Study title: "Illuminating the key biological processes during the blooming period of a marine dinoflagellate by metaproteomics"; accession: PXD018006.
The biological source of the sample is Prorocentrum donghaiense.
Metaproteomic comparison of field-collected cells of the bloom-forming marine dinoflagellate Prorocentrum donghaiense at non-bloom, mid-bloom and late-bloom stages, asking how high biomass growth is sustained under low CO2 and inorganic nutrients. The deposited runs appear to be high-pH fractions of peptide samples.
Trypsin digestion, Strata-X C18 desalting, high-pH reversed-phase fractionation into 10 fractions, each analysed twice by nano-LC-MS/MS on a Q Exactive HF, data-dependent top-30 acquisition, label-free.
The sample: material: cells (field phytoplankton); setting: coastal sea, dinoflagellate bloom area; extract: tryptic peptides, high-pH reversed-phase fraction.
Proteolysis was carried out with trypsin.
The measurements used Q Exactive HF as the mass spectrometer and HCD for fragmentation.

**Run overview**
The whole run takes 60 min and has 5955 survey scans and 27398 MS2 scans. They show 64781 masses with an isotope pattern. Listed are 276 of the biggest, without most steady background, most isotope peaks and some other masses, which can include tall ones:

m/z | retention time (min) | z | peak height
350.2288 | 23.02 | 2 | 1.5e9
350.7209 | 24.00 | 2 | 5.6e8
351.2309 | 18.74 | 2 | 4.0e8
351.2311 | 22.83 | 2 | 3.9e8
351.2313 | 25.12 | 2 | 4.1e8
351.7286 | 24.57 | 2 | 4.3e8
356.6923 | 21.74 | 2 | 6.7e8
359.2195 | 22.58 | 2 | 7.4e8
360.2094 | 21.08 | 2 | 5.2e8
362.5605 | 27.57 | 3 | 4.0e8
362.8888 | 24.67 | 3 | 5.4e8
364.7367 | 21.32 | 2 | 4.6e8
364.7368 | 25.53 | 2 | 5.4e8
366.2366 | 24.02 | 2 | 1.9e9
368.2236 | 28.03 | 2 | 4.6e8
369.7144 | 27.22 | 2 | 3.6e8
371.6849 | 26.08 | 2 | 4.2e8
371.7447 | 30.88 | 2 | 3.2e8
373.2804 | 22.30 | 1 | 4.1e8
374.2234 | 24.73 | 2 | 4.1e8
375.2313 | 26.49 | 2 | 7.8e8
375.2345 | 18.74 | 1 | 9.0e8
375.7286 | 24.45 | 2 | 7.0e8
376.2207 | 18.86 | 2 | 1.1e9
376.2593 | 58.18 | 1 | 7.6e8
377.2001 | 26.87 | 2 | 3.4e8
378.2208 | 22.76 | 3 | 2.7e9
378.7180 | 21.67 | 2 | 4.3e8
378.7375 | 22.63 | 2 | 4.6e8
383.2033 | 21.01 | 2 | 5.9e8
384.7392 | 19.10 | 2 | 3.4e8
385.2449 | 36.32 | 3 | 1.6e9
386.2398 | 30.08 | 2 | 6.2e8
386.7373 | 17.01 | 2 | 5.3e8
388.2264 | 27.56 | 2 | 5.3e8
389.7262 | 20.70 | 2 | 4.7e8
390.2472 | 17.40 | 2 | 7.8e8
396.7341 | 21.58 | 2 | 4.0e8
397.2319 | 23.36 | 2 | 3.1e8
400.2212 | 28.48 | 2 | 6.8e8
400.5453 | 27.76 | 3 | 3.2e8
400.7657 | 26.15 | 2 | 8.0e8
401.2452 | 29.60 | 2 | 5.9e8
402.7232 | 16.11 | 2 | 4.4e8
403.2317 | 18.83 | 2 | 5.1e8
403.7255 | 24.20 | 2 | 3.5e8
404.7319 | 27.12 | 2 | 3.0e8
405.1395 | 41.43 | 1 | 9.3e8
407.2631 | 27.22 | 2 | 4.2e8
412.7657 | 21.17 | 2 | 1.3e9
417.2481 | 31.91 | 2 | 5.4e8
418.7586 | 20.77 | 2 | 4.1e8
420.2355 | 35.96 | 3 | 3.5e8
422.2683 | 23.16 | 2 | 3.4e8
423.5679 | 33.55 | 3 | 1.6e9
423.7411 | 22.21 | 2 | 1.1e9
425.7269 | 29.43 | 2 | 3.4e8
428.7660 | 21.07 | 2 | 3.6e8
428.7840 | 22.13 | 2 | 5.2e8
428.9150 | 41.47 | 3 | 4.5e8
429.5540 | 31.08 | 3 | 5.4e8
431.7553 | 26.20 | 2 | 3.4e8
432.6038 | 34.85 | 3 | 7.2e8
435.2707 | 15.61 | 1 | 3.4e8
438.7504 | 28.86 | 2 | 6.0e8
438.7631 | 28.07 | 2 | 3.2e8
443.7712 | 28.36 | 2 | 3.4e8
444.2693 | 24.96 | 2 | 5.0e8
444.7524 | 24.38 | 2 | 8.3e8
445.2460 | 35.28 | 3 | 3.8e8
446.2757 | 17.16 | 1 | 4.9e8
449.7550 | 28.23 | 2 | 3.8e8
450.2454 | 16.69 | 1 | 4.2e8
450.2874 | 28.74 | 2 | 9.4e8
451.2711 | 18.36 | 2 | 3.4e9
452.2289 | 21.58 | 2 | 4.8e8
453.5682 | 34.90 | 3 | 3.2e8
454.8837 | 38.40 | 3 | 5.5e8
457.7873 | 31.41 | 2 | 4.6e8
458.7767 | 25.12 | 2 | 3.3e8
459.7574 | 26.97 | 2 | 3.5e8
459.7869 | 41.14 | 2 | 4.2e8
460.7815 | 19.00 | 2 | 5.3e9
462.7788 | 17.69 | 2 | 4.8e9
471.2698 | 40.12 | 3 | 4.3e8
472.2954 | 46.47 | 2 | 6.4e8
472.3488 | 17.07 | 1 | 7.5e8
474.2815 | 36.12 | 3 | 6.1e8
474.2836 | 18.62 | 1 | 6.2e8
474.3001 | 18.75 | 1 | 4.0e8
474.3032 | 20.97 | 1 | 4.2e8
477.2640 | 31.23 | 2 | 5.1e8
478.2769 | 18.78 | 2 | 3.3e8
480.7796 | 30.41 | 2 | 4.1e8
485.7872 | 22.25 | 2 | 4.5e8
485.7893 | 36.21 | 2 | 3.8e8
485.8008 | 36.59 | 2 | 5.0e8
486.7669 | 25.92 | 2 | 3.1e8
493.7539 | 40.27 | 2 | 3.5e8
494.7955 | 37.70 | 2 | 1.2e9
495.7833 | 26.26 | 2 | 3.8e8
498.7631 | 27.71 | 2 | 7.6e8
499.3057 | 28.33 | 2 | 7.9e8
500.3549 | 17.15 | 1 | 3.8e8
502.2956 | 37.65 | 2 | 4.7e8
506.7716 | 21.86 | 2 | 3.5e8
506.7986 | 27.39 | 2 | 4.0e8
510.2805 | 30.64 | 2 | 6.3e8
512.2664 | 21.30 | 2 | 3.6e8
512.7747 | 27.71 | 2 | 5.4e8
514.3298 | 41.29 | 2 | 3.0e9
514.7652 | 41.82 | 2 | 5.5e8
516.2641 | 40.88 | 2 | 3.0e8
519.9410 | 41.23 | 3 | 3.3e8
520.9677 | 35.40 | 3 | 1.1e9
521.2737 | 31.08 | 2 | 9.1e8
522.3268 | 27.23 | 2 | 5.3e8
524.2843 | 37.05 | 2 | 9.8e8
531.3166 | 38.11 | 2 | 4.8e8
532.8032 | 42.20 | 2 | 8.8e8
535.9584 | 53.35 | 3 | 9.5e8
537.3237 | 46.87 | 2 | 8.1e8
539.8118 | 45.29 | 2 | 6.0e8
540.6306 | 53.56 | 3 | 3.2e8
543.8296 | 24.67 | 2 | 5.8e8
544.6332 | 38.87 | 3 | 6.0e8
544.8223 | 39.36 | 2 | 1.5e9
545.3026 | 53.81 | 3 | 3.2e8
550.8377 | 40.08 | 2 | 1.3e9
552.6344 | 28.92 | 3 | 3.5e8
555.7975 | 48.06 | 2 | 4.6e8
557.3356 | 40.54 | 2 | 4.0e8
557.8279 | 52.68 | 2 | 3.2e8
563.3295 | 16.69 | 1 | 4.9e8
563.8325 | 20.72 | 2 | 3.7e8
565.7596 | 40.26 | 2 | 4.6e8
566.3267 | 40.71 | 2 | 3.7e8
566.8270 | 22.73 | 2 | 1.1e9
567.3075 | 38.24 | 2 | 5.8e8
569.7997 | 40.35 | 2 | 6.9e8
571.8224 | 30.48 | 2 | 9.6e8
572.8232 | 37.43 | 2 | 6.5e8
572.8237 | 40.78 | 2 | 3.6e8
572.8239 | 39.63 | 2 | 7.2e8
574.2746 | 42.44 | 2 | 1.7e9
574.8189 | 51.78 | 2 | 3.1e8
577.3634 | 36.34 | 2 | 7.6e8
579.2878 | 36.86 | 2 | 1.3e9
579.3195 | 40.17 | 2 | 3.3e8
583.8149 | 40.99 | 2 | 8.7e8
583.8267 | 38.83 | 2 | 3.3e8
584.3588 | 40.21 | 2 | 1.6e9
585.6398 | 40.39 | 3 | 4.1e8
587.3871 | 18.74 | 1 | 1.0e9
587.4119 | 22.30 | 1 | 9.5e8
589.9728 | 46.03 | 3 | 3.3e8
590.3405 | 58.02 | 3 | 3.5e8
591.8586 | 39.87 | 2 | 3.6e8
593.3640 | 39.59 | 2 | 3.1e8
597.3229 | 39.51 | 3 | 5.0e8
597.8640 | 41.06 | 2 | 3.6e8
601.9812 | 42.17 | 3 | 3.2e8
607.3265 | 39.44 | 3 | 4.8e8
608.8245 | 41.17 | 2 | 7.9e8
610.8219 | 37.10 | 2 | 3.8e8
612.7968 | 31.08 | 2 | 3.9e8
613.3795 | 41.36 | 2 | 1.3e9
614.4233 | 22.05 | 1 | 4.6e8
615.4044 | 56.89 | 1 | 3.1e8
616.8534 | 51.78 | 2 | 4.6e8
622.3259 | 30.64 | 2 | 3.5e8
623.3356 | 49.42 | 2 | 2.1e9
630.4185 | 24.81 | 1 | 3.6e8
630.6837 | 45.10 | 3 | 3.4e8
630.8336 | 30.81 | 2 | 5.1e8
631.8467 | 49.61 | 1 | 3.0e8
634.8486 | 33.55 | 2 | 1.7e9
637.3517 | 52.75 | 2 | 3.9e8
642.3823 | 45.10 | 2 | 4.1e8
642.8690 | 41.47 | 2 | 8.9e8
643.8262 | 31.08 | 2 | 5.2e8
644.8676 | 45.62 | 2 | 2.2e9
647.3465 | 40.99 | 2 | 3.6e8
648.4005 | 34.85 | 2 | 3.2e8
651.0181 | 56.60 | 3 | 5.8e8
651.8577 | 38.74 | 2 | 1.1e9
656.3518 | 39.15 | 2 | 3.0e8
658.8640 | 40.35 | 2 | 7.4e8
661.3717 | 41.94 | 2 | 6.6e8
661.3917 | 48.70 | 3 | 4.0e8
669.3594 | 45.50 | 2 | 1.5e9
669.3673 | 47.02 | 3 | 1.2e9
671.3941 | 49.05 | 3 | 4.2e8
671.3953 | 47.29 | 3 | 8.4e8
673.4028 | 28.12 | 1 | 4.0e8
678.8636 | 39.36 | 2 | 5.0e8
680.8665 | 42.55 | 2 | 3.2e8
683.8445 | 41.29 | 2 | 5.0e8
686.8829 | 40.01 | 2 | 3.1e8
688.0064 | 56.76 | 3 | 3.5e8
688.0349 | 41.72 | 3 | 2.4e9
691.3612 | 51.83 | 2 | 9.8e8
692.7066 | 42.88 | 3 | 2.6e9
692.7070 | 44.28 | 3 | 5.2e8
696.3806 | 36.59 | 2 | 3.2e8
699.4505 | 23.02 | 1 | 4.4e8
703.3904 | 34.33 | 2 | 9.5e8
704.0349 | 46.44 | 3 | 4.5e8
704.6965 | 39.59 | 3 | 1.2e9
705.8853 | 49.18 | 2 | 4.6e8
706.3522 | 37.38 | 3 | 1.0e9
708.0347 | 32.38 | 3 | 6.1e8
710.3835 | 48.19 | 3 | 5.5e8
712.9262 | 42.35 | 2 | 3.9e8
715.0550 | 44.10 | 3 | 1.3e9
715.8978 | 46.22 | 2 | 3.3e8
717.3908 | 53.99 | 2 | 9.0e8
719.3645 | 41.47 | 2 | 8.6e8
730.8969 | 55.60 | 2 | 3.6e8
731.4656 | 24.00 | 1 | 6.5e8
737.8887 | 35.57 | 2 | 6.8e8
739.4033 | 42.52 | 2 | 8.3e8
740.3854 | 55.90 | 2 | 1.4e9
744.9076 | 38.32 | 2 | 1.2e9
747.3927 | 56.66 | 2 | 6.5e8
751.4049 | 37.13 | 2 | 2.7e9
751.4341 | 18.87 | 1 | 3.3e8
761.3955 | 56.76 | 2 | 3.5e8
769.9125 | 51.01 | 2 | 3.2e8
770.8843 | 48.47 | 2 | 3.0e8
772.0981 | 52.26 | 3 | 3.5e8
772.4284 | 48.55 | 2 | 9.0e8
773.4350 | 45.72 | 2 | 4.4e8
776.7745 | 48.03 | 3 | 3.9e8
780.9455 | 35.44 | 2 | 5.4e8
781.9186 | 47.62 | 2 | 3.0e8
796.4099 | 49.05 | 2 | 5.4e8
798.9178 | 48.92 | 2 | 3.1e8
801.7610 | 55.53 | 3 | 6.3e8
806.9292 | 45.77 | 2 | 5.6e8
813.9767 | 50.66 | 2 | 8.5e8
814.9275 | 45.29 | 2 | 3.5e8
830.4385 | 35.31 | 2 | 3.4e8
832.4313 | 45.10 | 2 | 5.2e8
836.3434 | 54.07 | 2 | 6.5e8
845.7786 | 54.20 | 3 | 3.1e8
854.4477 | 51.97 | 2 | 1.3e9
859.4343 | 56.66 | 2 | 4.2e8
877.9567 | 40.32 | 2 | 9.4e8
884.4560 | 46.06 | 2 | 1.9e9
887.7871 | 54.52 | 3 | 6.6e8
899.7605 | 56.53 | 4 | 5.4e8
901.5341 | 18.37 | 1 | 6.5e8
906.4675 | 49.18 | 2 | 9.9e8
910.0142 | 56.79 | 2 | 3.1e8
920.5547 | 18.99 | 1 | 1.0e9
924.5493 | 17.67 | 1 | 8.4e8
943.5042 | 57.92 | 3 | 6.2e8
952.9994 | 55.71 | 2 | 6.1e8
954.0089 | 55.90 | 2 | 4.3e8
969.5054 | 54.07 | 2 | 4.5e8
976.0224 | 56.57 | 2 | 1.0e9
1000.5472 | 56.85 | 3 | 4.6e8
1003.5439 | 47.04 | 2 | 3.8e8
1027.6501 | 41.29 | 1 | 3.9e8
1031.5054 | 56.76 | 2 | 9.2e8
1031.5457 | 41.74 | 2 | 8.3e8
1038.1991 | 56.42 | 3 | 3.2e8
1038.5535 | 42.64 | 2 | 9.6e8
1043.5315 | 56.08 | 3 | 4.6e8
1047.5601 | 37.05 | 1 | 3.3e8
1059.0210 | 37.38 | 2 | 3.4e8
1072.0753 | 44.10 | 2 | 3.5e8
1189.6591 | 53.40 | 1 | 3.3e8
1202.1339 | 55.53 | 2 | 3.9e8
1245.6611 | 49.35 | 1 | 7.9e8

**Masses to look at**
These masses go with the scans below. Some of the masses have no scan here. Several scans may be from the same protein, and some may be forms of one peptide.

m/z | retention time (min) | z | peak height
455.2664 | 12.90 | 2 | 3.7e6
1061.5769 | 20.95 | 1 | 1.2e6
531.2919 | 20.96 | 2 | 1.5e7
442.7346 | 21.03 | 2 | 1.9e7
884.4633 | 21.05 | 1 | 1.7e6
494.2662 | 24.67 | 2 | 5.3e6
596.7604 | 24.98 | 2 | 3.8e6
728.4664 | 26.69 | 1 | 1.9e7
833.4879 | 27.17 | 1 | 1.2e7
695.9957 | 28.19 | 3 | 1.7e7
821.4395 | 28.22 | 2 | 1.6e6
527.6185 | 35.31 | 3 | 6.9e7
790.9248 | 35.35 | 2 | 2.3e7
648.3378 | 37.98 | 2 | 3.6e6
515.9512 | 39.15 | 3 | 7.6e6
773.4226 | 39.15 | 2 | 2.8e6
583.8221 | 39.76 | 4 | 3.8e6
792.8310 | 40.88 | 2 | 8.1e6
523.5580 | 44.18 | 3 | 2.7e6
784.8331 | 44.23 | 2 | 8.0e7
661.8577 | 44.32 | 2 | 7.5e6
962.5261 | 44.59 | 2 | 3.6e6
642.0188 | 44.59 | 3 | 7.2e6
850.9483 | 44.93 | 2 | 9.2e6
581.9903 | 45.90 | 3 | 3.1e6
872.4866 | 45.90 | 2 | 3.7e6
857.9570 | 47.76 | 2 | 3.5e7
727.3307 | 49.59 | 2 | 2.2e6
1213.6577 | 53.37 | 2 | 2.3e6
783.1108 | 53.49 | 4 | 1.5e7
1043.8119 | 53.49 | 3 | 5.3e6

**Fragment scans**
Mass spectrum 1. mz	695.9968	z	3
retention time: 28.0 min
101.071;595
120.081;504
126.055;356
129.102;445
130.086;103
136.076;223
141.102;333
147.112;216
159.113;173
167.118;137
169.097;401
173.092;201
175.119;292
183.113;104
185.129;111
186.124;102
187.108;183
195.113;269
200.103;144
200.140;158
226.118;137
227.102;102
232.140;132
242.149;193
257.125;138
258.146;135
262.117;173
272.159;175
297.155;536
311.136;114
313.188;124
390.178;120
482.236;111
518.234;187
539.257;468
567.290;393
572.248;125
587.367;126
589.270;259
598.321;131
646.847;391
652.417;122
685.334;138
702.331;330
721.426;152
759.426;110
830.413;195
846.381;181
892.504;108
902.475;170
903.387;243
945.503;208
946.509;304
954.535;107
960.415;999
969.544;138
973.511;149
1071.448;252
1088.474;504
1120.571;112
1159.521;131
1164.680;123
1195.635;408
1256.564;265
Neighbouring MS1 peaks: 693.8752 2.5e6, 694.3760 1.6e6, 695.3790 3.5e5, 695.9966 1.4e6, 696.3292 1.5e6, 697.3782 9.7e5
Proposed peptide: KKNPEAEEAAGEEEAEEPK selected as M+1
How sure: 45%
Alternative assignments: -
Peak labels: y1 at 147.112 | y3^2 at 187.108 | y6 at 702.331 | y8 at 960.415 | y10 at 1088.474 | y11 at 1159.521 | y16^3 at 572.248 | b2^2 at 129.102 | b3^2 at 186.124 | y1-17 at 130.086 | y10-17 at 1071.448 | int AAG at 200.103

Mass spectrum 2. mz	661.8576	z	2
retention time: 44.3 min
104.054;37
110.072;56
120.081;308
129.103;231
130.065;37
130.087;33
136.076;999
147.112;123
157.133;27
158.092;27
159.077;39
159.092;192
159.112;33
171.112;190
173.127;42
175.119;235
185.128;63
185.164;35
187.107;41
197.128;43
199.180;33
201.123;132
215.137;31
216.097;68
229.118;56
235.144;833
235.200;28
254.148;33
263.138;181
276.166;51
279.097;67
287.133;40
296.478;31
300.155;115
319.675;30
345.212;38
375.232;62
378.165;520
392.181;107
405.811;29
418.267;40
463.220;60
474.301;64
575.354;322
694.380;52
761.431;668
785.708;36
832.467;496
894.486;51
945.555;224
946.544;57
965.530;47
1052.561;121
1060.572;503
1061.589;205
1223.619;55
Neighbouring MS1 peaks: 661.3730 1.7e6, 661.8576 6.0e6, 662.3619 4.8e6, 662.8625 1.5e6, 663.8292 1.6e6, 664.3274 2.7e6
Proposed peptide: VYDLAWTVVTR
How sure: 99%
Alternative assignments: -
Peak labels: y1 at 175.119 | y2 at 276.166 | y3 at 375.232 | y4 at 474.301 | y5 at 575.354 | y6 at 761.431 | y7 at 832.467 | y8 at 945.555 | y9 at 1060.572 | b2 at 263.138 | b3 at 378.165 | y1-17 at 158.092 | a2 at 235.144 | int LA-28 at 157.133 | int TV-28 at 173.127 | int LA at 185.128 | int TV at 201.123 | int DL at 229.118 | int YD at 279.097 | int DLA at 300.155 | int YDL at 392.181 | int YDLA at 463.220 | immonium Y at 136.076 | immonium W at 159.092

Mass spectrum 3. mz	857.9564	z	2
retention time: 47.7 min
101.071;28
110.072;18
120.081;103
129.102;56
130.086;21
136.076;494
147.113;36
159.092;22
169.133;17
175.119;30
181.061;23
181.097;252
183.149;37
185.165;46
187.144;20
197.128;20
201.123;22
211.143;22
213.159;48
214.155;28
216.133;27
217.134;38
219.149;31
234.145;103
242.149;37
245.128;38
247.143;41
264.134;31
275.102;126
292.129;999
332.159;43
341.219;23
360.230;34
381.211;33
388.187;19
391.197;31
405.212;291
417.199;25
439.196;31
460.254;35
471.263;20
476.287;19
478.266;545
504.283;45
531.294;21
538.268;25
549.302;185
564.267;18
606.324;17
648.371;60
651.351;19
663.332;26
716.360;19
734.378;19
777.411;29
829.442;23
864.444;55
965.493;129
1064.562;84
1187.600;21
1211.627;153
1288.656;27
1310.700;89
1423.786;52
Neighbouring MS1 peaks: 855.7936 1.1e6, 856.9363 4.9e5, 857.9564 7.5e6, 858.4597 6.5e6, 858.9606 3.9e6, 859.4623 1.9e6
Proposed peptide: YQIVFVTSEVAPFSK
How sure: 99%
Alternative assignments: -
Peak labels: y1 at 147.113 | y2 at 234.145 | y3 at 381.211 | y4 at 478.266 | y5 at 549.302 | y6 at 648.371 | y7 at 777.411 | y8 at 864.444 | y9 at 965.493 | y10 at 1064.562 | y11 at 1211.627 | y11^2 at 606.324 | y12 at 1310.700 | y13 at 1423.786 | b2 at 292.129 | b3 at 405.212 | b4 at 504.283 | b5 at 651.351 | y1-18 at 129.102 | y1-17 at 130.086 | y2-18 at 216.133 | y4-18 at 460.254 | y5-18 at 531.294 | b2-17 at 275.102 | b3-17 at 388.187 | a2 at 264.134 | a4 at 476.287 | int IV-28 at 185.165 | int VT at 201.123 | int IV at 213.159 | int QI-28 at 214.155 | int PF-28 at 217.134 | int VF-28 at 219.149 | int QI at 242.149 | int PF at 245.128 | int VF at 247.143 | int PFS at 332.159 | int QIV at 341.219 | int IVF at 360.230 | int VTSE at 417.199 | immonium Q at 101.071 | immonium F at 120.081 | immonium Y at 136.076

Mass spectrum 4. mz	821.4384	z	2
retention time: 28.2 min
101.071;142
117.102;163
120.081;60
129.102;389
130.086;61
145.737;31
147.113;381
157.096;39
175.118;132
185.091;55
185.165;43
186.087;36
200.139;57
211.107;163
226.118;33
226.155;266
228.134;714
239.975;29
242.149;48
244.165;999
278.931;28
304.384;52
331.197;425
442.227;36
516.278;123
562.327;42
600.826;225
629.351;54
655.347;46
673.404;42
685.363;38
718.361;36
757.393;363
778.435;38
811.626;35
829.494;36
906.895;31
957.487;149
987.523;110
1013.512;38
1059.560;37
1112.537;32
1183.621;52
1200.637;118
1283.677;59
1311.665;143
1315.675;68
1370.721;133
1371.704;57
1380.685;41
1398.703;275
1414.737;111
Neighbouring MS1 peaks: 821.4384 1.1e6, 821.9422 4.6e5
Proposed peptide: VQVN(deam)GRPFNIGQSPK
How sure: 99%
Alternative assignments: -
Peak labels: y1 at 147.113 | y2 at 244.165 | y3 at 331.197 | y5 at 516.278 | y6 at 629.351 | y9 at 987.523 | y11 at 1200.637 | y11^2 at 600.826 | y12 at 1315.675 | y13 at 1414.737 | b2 at 228.134 | b4 at 442.227 | b6 at 655.347 | b9 at 1013.512 | b11 at 1183.621 | b12 at 1311.665 | b13 at 1398.703 | y1-18 at 129.102 | y1-17 at 130.086 | y2-18 at 226.155 | b2-17 at 211.107 | b13-18 at 1380.685 | a2 at 200.139 | a12 at 1283.677 | a13 at 1370.721 | int SP-28 at 157.096 | int SP at 185.091 | int GQ at 186.087 | immonium Q at 101.071 | immonium F at 120.081

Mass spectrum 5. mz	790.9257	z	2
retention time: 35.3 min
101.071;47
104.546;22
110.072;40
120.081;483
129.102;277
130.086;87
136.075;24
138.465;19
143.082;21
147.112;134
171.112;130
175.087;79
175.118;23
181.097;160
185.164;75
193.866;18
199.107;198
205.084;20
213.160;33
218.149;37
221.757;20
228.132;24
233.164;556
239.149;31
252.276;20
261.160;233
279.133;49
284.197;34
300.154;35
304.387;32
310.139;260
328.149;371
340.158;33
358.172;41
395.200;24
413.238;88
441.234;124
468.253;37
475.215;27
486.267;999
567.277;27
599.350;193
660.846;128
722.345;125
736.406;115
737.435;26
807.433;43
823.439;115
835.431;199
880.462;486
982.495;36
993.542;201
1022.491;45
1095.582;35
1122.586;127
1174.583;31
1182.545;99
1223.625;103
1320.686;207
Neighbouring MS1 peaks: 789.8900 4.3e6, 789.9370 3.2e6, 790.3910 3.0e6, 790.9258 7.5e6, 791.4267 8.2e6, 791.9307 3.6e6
Proposed peptide: LFPTEIGSHLPGGGAK
How sure: 99%
Alternative assignments: -
Peak labels: y1 at 147.112 | y2 at 218.149 | y6 at 486.267 | y7 at 599.350 | y8 at 736.406 | y9 at 823.439 | y10 at 880.462 | y11 at 993.542 | y12 at 1122.586 | y13 at 1223.625 | y14 at 1320.686 | y14^2 at 660.846 | b2 at 261.160 | b9 at 982.495 | b10 at 1095.582 | y1-18 at 129.102 | y1-17 at 130.086 | a2 at 233.164 | int IG at 171.112 | int PT-18 at 181.097 | int PT at 199.107 | int EIG at 300.154 | int PTE-18 at 310.139 | int PTE at 328.149 | int PGGGA at 340.158 | int IGSH at 395.200 | int PTEI at 441.234 | int FPTE at 475.215 | immonium H at 110.072 | immonium F at 120.081

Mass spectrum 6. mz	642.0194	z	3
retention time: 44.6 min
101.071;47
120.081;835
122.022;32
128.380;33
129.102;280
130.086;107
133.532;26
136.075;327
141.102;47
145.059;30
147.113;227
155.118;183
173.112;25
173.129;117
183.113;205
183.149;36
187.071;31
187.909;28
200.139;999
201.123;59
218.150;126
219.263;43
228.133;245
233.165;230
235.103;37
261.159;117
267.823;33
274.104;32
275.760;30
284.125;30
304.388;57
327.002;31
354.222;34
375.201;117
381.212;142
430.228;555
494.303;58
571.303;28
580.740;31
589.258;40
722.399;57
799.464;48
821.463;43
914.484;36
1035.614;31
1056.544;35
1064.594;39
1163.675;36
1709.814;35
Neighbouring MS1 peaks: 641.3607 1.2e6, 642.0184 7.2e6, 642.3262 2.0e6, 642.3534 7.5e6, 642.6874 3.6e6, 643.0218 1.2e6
Proposed peptide: NLFLSGEVDKVEVIYAK
How sure: 99%
Alternative assignments: -
Peak labels: y1 at 147.113 | y2 at 218.150 | y3 at 381.212 | y4 at 494.303 | y6 at 722.399 | y7 at 821.463 | y9 at 1064.594 | y10 at 1163.675 | b2 at 228.133 | b3 at 375.201 | y1-18 at 129.102 | y1-17 at 130.086 | y2-17 at 201.123 | a2 at 200.139 | int SG at 145.059 | int GE at 187.071 | int LF-28 at 233.165 | int LF at 261.159 | int SGE at 274.104 | immonium F at 120.081 | immonium Y at 136.075

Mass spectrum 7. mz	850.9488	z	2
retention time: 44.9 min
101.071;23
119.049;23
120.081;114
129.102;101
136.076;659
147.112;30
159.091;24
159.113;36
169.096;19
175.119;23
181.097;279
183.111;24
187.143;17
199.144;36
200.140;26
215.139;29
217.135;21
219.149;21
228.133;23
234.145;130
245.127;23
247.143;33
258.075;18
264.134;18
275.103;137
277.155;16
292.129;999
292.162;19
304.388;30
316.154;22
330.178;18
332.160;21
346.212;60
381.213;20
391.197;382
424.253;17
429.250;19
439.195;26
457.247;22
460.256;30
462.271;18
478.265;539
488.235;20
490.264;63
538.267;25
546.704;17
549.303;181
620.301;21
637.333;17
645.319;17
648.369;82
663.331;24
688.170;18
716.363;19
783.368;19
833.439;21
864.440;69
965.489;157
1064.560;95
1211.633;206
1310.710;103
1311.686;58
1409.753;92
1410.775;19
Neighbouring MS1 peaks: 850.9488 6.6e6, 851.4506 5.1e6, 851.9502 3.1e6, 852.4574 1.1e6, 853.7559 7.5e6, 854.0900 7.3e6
Proposed peptide: YQVVFVTSEVAPFSK
How sure: 99%
Alternative assignments: -
Peak labels: y1 at 147.112 | y2 at 234.145 | y3 at 381.213 | y4 at 478.265 | y5 at 549.303 | y6 at 648.369 | y8 at 864.440 | y9 at 965.489 | y10 at 1064.560 | y11 at 1211.633 | y12 at 1310.710 | y13 at 1409.753 | b2 at 292.129 | b3 at 391.197 | b4 at 490.264 | b5 at 637.333 | y1-18 at 129.102 | y4-18 at 460.256 | b2-17 at 275.103 | b5-17 at 620.301 | a2 at 264.134 | a4 at 462.271 | int AP at 169.096 | int VV at 199.144 | int QV-28 at 200.140 | int PF-28 at 217.135 | int VF-28 at 219.149 | int QV at 228.133 | int PF at 245.127 | int VF at 247.143 | int PFS at 332.160 | int VVF at 346.212 | immonium Q at 101.071 | immonium F at 120.081 | immonium Y at 136.076

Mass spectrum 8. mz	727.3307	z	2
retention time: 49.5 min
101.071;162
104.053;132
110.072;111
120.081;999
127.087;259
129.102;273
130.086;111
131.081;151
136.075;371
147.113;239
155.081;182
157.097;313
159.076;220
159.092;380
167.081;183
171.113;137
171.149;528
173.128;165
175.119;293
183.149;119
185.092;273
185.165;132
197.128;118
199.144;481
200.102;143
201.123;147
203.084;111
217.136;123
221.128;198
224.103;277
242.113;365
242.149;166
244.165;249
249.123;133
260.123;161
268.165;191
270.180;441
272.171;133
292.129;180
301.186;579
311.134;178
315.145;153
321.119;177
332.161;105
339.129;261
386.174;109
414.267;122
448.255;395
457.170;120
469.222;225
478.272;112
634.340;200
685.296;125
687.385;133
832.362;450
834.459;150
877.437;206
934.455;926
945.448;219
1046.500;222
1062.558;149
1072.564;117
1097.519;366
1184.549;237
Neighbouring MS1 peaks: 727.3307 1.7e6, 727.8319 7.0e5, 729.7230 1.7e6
Proposed peptide: DGPSYGGWWFGPK
How sure: 99%
Alternative assignments: -
Peak labels: y1 at 147.113 | y2 at 244.165 | y3 at 301.186 | y4 at 448.255 | y5 at 634.340 | y7 at 877.437 | y8 at 934.455 | y9 at 1097.519 | y10 at 1184.549 | y1-18 at 129.102 | y1-17 at 130.086 | b4-18 at 339.129 | a3 at 242.113 | immonium F at 120.081 | immonium Y at 136.075 | immonium W at 159.092

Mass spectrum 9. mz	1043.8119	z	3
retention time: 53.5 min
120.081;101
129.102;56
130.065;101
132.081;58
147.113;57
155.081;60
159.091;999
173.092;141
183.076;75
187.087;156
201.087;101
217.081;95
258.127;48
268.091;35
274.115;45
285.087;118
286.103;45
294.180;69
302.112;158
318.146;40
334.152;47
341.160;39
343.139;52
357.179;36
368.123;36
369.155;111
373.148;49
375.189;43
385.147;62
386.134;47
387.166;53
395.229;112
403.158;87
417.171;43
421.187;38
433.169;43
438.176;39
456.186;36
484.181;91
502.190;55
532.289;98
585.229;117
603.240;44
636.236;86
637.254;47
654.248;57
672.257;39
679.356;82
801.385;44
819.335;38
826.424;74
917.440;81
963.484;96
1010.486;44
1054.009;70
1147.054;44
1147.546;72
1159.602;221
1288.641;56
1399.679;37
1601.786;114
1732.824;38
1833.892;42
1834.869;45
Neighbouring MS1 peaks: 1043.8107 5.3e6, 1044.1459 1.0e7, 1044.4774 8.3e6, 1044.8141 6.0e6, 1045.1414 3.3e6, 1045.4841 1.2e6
Proposed peptide: EAWDTSFWSSVTMGGAQEPVHFFHTFK
How sure: 99%
Alternative assignments: -
Peak labels: y1 at 147.113 | y2 at 294.180 | y3 at 395.229 | y4 at 532.289 | y5 at 679.356 | y6 at 826.424 | y7 at 963.484 | y9 at 1159.602 | y10 at 1288.641 | y14 at 1601.786 | y15 at 1732.824 | y16^2 at 917.440 | y18^2 at 1010.486 | y19^2 at 1054.009 | y20^2 at 1147.054 | b2 at 201.087 | b3 at 387.166 | b4 at 502.190 | b5 at 603.240 | y1-18 at 129.102 | y11-17 at 1399.679 | b2-18 at 183.076 | b3-18 at 369.155 | b4-18 at 484.181 | b5-18 at 585.229 | b6-18 at 672.257 | b7-18 at 819.335 | a2 at 173.092 | int DT at 217.081 | int WD at 302.112 | int FW at 334.152 | int AWD at 373.148 | int SSVT at 375.189 | int WDT-18 at 385.147 | int WDT at 403.158 | int SFW at 421.187 | immonium F at 120.081 | immonium W at 159.091 | y20^2 13C at 1147.546

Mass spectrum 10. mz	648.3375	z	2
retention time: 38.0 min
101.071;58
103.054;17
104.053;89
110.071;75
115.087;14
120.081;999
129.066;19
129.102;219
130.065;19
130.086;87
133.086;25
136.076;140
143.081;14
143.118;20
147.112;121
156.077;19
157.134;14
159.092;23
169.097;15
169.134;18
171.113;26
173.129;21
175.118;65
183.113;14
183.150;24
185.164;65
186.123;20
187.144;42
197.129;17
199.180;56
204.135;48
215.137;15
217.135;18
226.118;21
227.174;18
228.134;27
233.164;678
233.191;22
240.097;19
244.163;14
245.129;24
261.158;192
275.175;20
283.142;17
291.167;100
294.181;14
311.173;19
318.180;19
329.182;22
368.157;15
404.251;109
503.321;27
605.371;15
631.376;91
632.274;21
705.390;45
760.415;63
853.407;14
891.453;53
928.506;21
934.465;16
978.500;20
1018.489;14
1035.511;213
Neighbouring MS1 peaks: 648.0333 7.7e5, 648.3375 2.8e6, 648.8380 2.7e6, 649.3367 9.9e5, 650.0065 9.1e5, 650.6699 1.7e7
Proposed peptide: FLGSMEGAVLSGK
How sure: 99%
Alternative assignments: -
Peak labels: y1 at 147.112 | y2 at 204.135 | y3 at 291.167 | y4 at 404.251 | y5 at 503.321 | y7 at 631.376 | y8 at 760.415 | y9 at 891.453 | y10 at 978.500 | y11 at 1035.511 | b2 at 261.158 | b3 at 318.180 | y1-18 at 129.102 | y1-17 at 130.086 | y2-18 at 186.123 | y11-17 at 1018.489 | a2 at 233.164 | int GA-28 at 101.071 | int GA at 129.066 | int LG-28 at 143.118 | int LG at 171.113 | int GAV at 228.134 | immonium M at 104.053 | immonium F at 120.081

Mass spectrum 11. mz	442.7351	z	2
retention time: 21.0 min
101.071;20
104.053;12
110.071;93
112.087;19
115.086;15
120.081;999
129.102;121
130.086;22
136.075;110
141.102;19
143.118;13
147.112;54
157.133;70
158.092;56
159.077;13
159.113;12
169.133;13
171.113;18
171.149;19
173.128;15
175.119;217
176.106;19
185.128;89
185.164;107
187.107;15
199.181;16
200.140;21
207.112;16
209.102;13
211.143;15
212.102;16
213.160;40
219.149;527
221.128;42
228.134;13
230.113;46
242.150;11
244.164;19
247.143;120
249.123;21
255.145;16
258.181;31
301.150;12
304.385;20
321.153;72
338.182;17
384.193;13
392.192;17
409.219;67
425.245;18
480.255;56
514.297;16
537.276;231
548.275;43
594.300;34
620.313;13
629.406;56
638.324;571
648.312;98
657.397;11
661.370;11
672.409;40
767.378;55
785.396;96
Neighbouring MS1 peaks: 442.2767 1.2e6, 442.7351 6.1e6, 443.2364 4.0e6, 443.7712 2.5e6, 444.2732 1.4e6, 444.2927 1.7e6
Proposed peptide: VFTGAAYR
How sure: 99%
Alternative assignments: -
Peak labels: y1 at 175.119 | y2 at 338.182 | y3 at 409.219 | y4 at 480.255 | y5 at 537.276 | y6 at 638.324 | y7 at 785.396 | b2 at 247.143 | y1-17 at 158.092 | y2-17 at 321.153 | y3-17 at 392.192 | y6-18 at 620.313 | y7-18 at 767.378 | y7-18^2 at 384.193 | a2 at 219.149 | int TG at 159.077 | int TGA-18 at 212.102 | int FT-28 at 221.128 | int TGA at 230.113 | int FT at 249.123 | int TGAA at 301.150 | immonium R-17 at 112.087 | immonium F at 120.081 | immonium Y at 136.075

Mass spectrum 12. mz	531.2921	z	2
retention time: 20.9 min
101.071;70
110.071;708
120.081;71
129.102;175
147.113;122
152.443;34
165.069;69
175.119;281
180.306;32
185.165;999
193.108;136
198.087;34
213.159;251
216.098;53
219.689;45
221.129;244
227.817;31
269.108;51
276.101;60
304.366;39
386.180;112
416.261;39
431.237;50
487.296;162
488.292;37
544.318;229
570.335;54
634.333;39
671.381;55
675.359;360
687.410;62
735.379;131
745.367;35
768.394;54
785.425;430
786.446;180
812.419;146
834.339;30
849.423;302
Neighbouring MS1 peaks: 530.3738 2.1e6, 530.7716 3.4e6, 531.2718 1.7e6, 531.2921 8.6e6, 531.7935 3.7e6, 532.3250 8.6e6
Proposed peptide: LVNTM(ox)AAGLR
How sure: 99%
Alternative assignments: -
Peak labels: y1 at 175.119 | y4 at 416.261 | y5 at 487.296 | y6 at 634.333 | y7 at 735.379 | y8 at 849.423 | b2 at 213.159 | y6-64 at 570.335 | y7-64 at 671.381 | y8-64 at 785.425 | a2 at 185.165

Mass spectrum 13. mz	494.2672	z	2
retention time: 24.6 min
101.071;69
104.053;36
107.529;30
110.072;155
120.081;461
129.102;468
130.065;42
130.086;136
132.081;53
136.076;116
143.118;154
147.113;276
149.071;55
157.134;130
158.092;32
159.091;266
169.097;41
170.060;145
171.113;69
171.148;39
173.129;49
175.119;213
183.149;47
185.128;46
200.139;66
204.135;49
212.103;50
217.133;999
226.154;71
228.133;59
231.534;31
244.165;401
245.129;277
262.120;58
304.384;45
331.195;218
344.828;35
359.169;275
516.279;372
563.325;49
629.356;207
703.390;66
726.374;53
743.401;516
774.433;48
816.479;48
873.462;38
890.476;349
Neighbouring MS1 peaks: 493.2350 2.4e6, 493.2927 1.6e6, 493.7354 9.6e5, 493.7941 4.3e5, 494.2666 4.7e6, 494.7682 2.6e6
Relative to scan 4, the neutral mass is about 654.34 Da lighter. Shared peaks include that scan's y1, y2, y3, y5 and y6. Shifted by that mass: that scan's b9 to 359.169 (b3 here).
Proposed peptide: PFNIGQSPK
How sure: 99%
Alternative assignments: -
Peak labels: y1 at 147.113 | y2 at 244.165 | y3 at 331.195 | y5 at 516.279 | y6 at 629.356 | y7 at 743.401 | y8 at 890.476 | b2 at 245.129 | b3 at 359.169 | y1-18 at 129.102 | y1-17 at 130.086 | y2-18 at 226.154 | y7-17 at 726.374 | y8-17 at 873.462 | a2 at 217.133 | int IG-28 at 143.118 | int IG at 171.113 | int NI-28 at 200.139 | int NI at 228.133 | int FN at 262.120 | immonium Q at 101.071 | immonium F at 120.081

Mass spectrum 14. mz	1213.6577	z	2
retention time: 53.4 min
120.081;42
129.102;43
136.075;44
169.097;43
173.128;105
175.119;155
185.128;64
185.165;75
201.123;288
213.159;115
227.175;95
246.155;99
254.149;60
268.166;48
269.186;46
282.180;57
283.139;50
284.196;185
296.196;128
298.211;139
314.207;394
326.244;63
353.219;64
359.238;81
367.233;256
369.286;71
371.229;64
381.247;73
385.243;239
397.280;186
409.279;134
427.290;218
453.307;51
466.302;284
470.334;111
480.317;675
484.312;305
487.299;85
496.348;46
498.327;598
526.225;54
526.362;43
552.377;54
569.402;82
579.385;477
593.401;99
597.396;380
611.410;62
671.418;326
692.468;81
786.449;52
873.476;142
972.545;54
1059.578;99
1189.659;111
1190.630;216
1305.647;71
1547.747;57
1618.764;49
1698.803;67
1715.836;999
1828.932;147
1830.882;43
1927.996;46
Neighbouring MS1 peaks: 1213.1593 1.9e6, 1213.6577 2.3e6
Proposed peptide: TVILAVLPANQDMSVSDALQLAR selected as M+1
How sure: 99%
Alternative assignments: -
Peak labels: y1 at 175.119 | y2 at 246.155 | y3 at 359.238 | y4 at 487.299 | y6 at 671.418 | y7 at 786.449 | y8 at 873.476 | y9 at 972.545 | y10 at 1059.578 | y12 at 1305.647 | y14 at 1547.747 | y16 at 1715.836 | y17 at 1828.932 | y18 at 1927.996 | b2 at 201.123 | b3 at 314.207 | b4 at 427.290 | b5 at 498.327 | b6 at 597.396 | y16-17 at 1698.803 | b3-18 at 296.196 | b4-18 at 409.279 | b5-18 at 480.317 | b6-18 at 579.385 | b7-18 at 692.468 | a2 at 173.128 | a5 at 470.334 | a6 at 569.402 | int PA at 169.097 | int LA at 185.128 | int VI-28 at 185.165 | int VI at 213.159 | int IL at 227.175 | int LPA at 282.180 | int PAN at 283.139 | int LAV at 284.196 | int ILA at 298.211 | int VIL at 326.244 | int AVLP at 381.247 | int VILA at 397.280 | int PANQD at 526.225

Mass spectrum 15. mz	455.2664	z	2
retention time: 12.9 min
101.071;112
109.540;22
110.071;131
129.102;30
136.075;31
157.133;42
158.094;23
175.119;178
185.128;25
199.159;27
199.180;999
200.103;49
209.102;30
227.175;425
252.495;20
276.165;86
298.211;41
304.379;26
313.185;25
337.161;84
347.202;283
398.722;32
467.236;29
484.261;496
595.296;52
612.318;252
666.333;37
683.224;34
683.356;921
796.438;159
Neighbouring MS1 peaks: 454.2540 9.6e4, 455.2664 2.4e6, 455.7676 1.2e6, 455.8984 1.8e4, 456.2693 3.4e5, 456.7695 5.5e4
Proposed peptide: LLAQHATR
How sure: 99%
Alternative assignments: -
Peak labels: y1 at 175.119 | y2 at 276.165 | y3 at 347.202 | y4 at 484.261 | y5 at 612.318 | y6 at 683.356 | y7 at 796.438 | y7^2 at 398.722 | b2 at 227.175 | b3 at 298.211 | y1-17 at 158.094 | y4-17 at 467.236 | y5-17 at 595.296 | y6-17 at 666.333 | a2 at 199.180 | int LA-28 at 157.133 | int LA at 185.128 | int AQ at 200.103 | int HA at 209.102 | int LAQ at 313.185 | int AQH at 337.161 | immonium Q at 101.071 | immonium H at 110.071

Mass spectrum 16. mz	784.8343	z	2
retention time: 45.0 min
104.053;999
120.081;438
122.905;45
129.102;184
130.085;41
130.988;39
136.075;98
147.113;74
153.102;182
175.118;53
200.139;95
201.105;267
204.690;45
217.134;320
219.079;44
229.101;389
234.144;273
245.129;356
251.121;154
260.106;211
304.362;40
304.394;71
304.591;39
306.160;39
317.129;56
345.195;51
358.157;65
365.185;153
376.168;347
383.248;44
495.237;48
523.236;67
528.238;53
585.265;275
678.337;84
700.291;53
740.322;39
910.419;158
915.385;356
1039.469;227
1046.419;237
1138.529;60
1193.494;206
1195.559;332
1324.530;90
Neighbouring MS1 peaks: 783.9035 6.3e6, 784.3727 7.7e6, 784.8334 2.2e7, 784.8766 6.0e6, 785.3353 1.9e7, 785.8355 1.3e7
Proposed peptide: FPMFMGGTN(deam)GYMSK
How sure: 99%
Alternative assignments: -
Peak labels: y1 at 147.113 | y2 at 234.144 | y3 at 365.185 | y5 at 585.265 | y6 at 700.291 | y9 at 915.385 | y10 at 1046.419 | y11 at 1193.494 | y12 at 1324.530 | b2 at 245.129 | b3 at 376.168 | b4 at 523.236 | y1-18 at 129.102 | y1-17 at 130.085 | b3-18 at 358.157 | a2 at 217.134 | a4 at 495.237 | int PM-28 at 201.105 | int MS at 219.079 | int PM at 229.101 | immonium M at 104.053 | immonium F at 120.081 | immonium Y at 136.075

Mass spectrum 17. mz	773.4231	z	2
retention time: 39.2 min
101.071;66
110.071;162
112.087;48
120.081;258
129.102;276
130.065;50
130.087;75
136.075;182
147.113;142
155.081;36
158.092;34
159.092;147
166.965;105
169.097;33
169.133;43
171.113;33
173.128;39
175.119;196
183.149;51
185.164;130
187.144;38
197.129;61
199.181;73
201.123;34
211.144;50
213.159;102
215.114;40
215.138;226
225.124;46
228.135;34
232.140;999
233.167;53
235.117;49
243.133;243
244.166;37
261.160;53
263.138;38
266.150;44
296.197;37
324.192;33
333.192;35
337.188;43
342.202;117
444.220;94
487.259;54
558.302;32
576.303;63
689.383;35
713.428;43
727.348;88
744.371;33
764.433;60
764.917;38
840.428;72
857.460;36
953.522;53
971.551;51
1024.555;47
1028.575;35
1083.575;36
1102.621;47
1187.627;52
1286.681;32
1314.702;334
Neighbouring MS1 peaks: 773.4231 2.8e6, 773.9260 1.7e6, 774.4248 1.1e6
Proposed peptide: EIVYALLSGRPDGR
How sure: 99%
Alternative assignments: -
Peak labels: y1 at 175.119 | y2 at 232.140 | y4 at 444.220 | y7 at 744.371 | y8 at 857.460 | b2 at 243.133 | b3 at 342.202 | b5 at 576.303 | b6 at 689.383 | b10 at 1102.621 | b12 at 1314.702 | y1-17 at 158.092 | y2-17 at 215.114 | y7-17 at 727.348 | y8-17 at 840.428 | y9-17 at 953.522 | y10-17 at 1024.555 | y11-17 at 1187.627 | y12-17 at 1286.681 | b2-18 at 225.124 | b3-18 at 324.192 | b4-18 at 487.259 | a2 at 215.138 | precursor-17^2 at 764.917 | int LS-28 at 173.128 | int IV-28 at 185.164 | int LS at 201.123 | int IV at 213.159 | int VY at 263.138 | immonium R-17 at 112.087 | immonium Y at 136.075

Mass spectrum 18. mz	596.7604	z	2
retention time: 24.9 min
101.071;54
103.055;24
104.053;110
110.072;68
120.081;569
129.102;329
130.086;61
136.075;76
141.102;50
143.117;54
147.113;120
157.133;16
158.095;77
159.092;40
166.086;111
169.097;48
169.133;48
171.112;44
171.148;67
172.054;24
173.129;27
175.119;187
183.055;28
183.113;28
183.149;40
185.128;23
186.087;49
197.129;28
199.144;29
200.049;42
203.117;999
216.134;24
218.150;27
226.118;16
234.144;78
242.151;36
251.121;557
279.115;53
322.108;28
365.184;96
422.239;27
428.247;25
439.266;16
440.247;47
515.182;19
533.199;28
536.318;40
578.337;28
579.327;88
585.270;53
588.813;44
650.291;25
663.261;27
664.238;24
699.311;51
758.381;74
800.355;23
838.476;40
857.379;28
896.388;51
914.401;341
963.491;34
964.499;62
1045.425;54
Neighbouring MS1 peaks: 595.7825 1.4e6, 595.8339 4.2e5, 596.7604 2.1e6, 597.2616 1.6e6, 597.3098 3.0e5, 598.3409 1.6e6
Compared with scan 16, the neutral mass is about 376.15 Da lighter. Shared peaks include that scan's y1, y2, y3 and y5.
Proposed peptide: FMGGTNGYMSK
How sure: 99%
Alternative assignments: -
Peak labels: y1 at 147.113 | y2 at 234.144 | y3 at 365.184 | y5 at 585.270 | y6 at 699.311 | y7 at 800.355 | y8 at 857.379 | y9 at 914.401 | b2 at 279.115 | y1-18 at 129.102 | y1-17 at 130.086 | y2-18 at 216.134 | y9-18 at 896.388 | a2 at 251.121 | immonium M at 104.053 | immonium F at 120.081 | immonium Y at 136.075

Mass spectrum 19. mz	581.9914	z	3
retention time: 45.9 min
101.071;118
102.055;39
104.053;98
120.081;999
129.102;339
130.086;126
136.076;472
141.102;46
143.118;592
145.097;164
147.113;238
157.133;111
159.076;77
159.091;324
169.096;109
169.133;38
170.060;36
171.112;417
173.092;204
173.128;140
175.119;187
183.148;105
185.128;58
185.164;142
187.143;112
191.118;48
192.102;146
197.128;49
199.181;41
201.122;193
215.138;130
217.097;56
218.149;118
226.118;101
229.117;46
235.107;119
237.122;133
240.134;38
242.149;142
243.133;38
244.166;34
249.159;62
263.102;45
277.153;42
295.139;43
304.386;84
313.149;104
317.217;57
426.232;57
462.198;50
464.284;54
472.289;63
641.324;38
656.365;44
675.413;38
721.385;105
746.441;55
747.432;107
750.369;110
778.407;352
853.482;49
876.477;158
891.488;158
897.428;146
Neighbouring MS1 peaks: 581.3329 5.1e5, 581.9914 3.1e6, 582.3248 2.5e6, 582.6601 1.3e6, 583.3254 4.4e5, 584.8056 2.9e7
Proposed peptide: GLASPAGSLVIGGAEFVAK
How sure: 99%
Alternative assignments: -
Peak labels: y1 at 147.113 | y2 at 218.149 | y3 at 317.217 | y4 at 464.284 | y7 at 721.385 | y8 at 778.407 | y9 at 891.488 | b2 at 171.112 | b3 at 242.149 | b5 at 426.232 | b8 at 641.324 | b10 at 853.482 | y1-18 at 129.102 | y1-17 at 130.086 | y2-17 at 201.122 | a2 at 143.118 | int PA-28 at 141.102 | int LA-28 at 157.133 | int AS at 159.076 | int PA at 169.096 | int LA at 185.128 | int PAG at 226.118 | int SPAG at 313.149 | immonium E at 102.055 | immonium F at 120.081

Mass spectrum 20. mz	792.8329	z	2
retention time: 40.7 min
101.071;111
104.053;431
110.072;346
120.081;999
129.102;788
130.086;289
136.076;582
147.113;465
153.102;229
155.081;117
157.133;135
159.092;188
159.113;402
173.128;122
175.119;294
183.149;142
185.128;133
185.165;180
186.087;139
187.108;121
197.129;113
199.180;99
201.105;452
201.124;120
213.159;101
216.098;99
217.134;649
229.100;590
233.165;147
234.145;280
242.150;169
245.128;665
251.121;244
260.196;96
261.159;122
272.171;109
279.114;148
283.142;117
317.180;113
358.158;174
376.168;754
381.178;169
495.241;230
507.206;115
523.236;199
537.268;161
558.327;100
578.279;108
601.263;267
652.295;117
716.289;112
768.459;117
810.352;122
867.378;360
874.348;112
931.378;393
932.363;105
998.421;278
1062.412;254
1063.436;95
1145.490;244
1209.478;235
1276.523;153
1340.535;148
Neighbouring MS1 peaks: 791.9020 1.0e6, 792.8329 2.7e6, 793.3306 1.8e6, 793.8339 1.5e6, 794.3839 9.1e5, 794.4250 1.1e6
Compared with scan 16, this peptide measures about 16.00 Da heavier. Recurring here: scan 16's b2, b3, b4, y1 and y2. Moved by the same mass: that scan's y3 to 381.178, y5 to 601.263, y6 to 716.289, y9 to 931.378, y10 to 1062.412.
Proposed peptide: FPMFMGGTN(deam)GYM(ox)SK
How sure: 99%
Alternative assignments: -
Peak labels: y1 at 147.113 | y2 at 234.145 | y3 at 381.178 | y5 at 601.263 | y6 at 716.289 | y8 at 874.348 | y9 at 931.378 | y10 at 1062.412 | y11 at 1209.478 | y12 at 1340.535 | b2 at 245.128 | b3 at 376.168 | b4 at 523.236 | y1-18 at 129.102 | y1-17 at 130.086 | y3-64 at 317.180 | y5-64 at 537.268 | y6-64 at 652.295 | y9-64 at 867.378 | y10-64 at 998.421 | y11-64 at 1145.490 | y12-64 at 1276.523 | b3-18 at 358.158 | a2 at 217.134 | a4 at 495.241 | int PM-28 at 201.105 | int GGT at 216.098 | int PM at 229.100 | int MF-28 at 251.121 | int MF at 279.114 | int PMFM at 507.206 | immonium M at 104.053 | immonium F at 120.081 | immonium Y at 136.076

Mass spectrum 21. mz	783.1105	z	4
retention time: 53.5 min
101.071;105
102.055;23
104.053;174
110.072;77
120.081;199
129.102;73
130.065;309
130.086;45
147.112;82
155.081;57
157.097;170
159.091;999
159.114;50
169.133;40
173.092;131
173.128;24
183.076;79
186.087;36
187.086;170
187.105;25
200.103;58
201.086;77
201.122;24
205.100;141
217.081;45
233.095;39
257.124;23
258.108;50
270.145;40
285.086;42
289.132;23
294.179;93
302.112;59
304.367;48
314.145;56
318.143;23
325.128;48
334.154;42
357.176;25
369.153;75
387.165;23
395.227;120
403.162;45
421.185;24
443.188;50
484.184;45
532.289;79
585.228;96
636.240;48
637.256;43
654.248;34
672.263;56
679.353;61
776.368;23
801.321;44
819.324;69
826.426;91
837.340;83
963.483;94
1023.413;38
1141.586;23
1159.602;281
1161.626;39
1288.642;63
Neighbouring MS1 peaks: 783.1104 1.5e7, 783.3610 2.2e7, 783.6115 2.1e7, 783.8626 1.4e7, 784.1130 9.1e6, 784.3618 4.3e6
Same neutral mass as scan 9, in a different charge state and at about the same time. The peaks in common include scan 9's y2, y3, y4, y5, y6, y7, y9 and y10.
Proposed peptide: EAWDTSFWSSVTMGGAQEPVHFFHTFK
How sure: 99%
Alternative assignments: -
Peak labels: y1 at 147.112 | y2 at 294.179 | y3 at 395.227 | y4 at 532.289 | y5 at 679.353 | y6 at 826.426 | y7 at 963.483 | y9 at 1159.602 | y10 at 1288.642 | b2 at 201.086 | b3 at 387.165 | b7 at 837.340 | b8 at 1023.413 | y1-18 at 129.102 | y1-17 at 130.086 | y9-18 at 1141.586 | b2-18 at 183.076 | b3-18 at 369.153 | b4-18 at 484.184 | b5-18 at 585.228 | b6-18 at 672.263 | b7-18 at 819.324 | a1 at 102.055 | a2 at 173.092 | int SV-28 at 159.114 | int VT-28 at 173.128 | int GGA at 186.087 | int SV at 187.105 | int AQ at 200.103 | int VT at 201.122 | int TM-28 at 205.100 | int DT at 217.081 | int TM at 233.095 | int GAQ at 257.124 | int QE at 258.108 | int WD at 302.112 | int GGAQ at 314.145 | int FW at 334.154 | int WDT at 403.162 | int SFW at 421.185 | immonium Q at 101.071 | immonium M at 104.053 | immonium H at 110.072 | immonium F at 120.081 | immonium W at 159.091

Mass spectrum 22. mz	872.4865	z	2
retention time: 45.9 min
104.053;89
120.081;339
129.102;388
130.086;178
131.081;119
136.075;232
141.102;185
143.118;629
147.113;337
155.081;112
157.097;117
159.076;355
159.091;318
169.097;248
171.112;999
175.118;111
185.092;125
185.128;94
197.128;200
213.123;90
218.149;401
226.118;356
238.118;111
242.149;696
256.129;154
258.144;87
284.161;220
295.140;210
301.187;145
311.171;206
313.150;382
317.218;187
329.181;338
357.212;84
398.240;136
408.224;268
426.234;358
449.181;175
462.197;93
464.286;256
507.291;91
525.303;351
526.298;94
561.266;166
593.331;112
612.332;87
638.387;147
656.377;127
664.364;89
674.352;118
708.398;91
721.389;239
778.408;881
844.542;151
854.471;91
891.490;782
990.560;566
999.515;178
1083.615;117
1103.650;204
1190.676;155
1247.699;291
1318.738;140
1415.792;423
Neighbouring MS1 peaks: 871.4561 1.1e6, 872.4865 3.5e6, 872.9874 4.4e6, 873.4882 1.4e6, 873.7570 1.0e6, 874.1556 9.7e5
Same neutral mass as scan 19, at another charge and at about the same time. The peaks in common include scan 19's b5, y1, y2, y3, y4, y7, y8 and y9.
Proposed peptide: GLASPAGSLVIGGAEFVAK
How sure: 99%
Alternative assignments: -
Peak labels: y1 at 147.113 | y2 at 218.149 | y3 at 317.218 | y4 at 464.286 | y5 at 593.331 | y6 at 664.364 | y7 at 721.389 | y8 at 778.408 | y9 at 891.490 | y10 at 990.560 | y11 at 1103.650 | y12 at 1190.676 | y13 at 1247.699 | y14 at 1318.738 | y15 at 1415.792 | y15^2 at 708.398 | b2 at 171.112 | b3 at 242.149 | b4 at 329.181 | b5 at 426.234 | y1-18 at 129.102 | y1-17 at 130.086 | b4-18 at 311.171 | b5-18 at 408.224 | a2 at 143.118 | a4 at 301.187 | a5 at 398.240 | int AS-28 at 131.081 | int PA-28 at 141.102 | int SP-28 at 157.097 | int AS at 159.076 | int PA at 169.097 | int SP at 185.092 | int LA at 185.128 | int PAG at 226.118 | int ASP-18 at 238.118 | int ASP at 256.129 | int GSL at 258.144 | int SPAG at 313.150 | int GSLV at 357.212 | int PAGSLV at 525.303 | immonium F at 120.081

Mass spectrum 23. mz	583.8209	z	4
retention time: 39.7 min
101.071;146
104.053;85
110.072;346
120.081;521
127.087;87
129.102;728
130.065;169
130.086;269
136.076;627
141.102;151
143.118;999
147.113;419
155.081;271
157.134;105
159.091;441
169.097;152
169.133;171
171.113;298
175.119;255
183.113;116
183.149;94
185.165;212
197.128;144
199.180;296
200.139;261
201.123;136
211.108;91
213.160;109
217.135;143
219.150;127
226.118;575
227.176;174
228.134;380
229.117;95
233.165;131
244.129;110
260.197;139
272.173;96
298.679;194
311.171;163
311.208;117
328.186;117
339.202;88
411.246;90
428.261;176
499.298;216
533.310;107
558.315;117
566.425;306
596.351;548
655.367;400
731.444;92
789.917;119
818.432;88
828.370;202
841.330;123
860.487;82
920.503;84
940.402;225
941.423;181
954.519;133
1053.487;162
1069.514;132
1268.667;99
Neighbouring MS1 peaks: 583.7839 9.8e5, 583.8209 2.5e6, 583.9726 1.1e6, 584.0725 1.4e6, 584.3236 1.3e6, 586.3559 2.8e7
Proposed peptide: GIINLDKPVNPSSHEVVSWIK
How sure: 90%
Alternative assignments: -
Peak labels: y1 at 147.113 | y2 at 260.197 | y4 at 533.310 | y6 at 731.444 | y7 at 860.487 | y11 at 1268.667 | y14^2 at 789.917 | b2 at 171.113 | y1-18 at 129.102 | y1-17 at 130.086 | a2 at 143.118 | int PVN at 311.171 | int EVV at 328.186 | immonium H at 110.072 | immonium W at 159.091

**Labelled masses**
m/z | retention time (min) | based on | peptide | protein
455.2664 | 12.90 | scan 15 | LLAQHATR | Acyl-coenzyme A oxidase (A0ABN9UH80)
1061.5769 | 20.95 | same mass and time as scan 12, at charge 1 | LVNTM(ox)AAGLR | a variant or close relative of Granule-bound starch synthase 1, chloroplastic/amyloplastic (A0ABN9V1B6)
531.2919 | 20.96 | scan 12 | LVNTM(ox)AAGLR | a variant or close relative of Granule-bound starch synthase 1, chloroplastic/amyloplastic (A0ABN9V1B6)
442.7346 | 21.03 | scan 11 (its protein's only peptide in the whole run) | VFTGAAYR | Uncharacterized protein (A0ABN9SXM0) (rests on one peptide)
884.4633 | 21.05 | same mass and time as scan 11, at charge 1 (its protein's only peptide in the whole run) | VFTGAAYR | Uncharacterized protein (A0ABN9SXM0) (rests on one peptide)
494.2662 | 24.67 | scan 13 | PFNIGQSPK | Uncharacterized protein (A0ABN9YHD5)
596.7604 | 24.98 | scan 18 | FMGGTNGYMSK | Uncharacterized protein (A0ABN9YHD5)
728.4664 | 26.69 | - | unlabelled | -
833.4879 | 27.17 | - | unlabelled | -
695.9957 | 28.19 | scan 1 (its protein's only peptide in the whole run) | KKNPEAEEAAGEEEAEEPK selected as M+1 (only a guess) | J domain-containing protein (A0ABN9YCC0), if the peptide is right (rests on one peptide)
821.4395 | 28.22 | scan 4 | VQVN(deam)GRPFNIGQSPK | Uncharacterized protein (A0ABN9YHD5)
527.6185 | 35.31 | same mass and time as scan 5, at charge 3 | LFPTEIGSHLPGGGAK | Amine oxidase (A0ABN9PY27)
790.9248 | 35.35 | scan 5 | LFPTEIGSHLPGGGAK | Amine oxidase (A0ABN9PY27)
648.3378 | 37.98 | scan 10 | FLGSMEGAVLSGK | Amine oxidase (A0ABN9PY27)
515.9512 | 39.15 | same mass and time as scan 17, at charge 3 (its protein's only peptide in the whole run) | EIVYALLSGRPDGR | Strictosidine synthase conserved region domain-containing protein (A0ABN9VZ83) (rests on one peptide)
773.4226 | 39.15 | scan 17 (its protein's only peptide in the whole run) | EIVYALLSGRPDGR | Strictosidine synthase conserved region domain-containing protein (A0ABN9VZ83) (rests on one peptide)
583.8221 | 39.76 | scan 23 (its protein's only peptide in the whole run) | GIINLDKPVNPSSHEVVSWIK | J domain-containing protein (A0ABN9YCC0) (rests on one peptide)
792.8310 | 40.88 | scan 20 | FPMFMGGTN(deam)GYM(ox)SK | Uncharacterized protein (A0ABN9YHD5)
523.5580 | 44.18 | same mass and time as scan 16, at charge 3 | FPMFMGGTN(deam)GYMSK | Uncharacterized protein (A0ABN9YHD5)
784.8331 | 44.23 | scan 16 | FPMFMGGTN(deam)GYMSK | Uncharacterized protein (A0ABN9YHD5)
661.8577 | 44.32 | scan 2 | VYDLAWTVVTR | Acyl-coenzyme A oxidase (A0ABN9UH80)
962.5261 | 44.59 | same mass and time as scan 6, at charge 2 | NLFLSGEVDKVEVIYAK | F-ATPase gamma subunit (A0ABN9S2D6)
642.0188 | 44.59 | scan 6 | NLFLSGEVDKVEVIYAK | F-ATPase gamma subunit (A0ABN9S2D6)
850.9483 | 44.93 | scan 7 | YQVVFVTSEVAPFSK | a variant or close relative of Granule-bound starch synthase 1, chloroplastic/amyloplastic (A0ABN9V1B6)
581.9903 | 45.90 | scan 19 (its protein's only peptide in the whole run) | GLASPAGSLVIGGAEFVAK | Aromatic amino acid beta-eliminating lyase/threonine aldolase domain-containing protein (A0ABN9QZG2) (rests on one peptide)
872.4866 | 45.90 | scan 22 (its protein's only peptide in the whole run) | GLASPAGSLVIGGAEFVAK | Aromatic amino acid beta-eliminating lyase/threonine aldolase domain-containing protein (A0ABN9QZG2) (rests on one peptide)
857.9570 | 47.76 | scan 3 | YQIVFVTSEVAPFSK | Granule-bound starch synthase 1, chloroplastic/amyloplastic (A0ABN9V1B6)
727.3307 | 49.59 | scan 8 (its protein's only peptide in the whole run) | DGPSYGGWWFGPK | Reticulocyte-binding protein 2-like a (A0ABN9WQX7) (rests on one peptide)
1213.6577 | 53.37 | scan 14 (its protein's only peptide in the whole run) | TVILAVLPANQDMSVSDALQLAR selected as M+1 | Dynamin-type G domain-containing protein (A0ABN9R958) (rests on one peptide)
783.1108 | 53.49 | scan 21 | EAWDTSFWSSVTMGGAQEPVHFFHTFK | Granule-bound starch synthase 1, chloroplastic/amyloplastic (A0ABN9V1B6)
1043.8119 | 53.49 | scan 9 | EAWDTSFWSSVTMGGAQEPVHFFHTFK | Granule-bound starch synthase 1, chloroplastic/amyloplastic (A0ABN9V1B6)

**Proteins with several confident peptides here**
- Scans 2 and 15: 2 peptides of Acyl-coenzyme A oxidase (PCOR1329_LOCUS48516, A0ABN9UH80, Prorocentrum cordatum). These scans cover residues 55-62 and 438-448 of its 468 residues.
- Scans 3, 7, 9, 12 and 21: 4 peptides of Granule-bound starch synthase 1, chloroplastic/amyloplastic (PCOR1329_LOCUS53679, A0ABN9V1B6, Prorocentrum cordatum) or of its close relatives.
- Scans 4, 13, 16, 18 and 20: 4 peptides of Uncharacterized protein (PCOR1329_LOCUS85233, A0ABN9YHD5, Prorocentrum cordatum). These scans cover residues 532-545 and 633-647 of its 708 residues.
- Scans 5 and 10: 2 peptides of Amine oxidase (PCOR1329_LOCUS6237, A0ABN9PY27, Prorocentrum cordatum). These scans cover residues 597-612 and 657-669 of its 740 residues.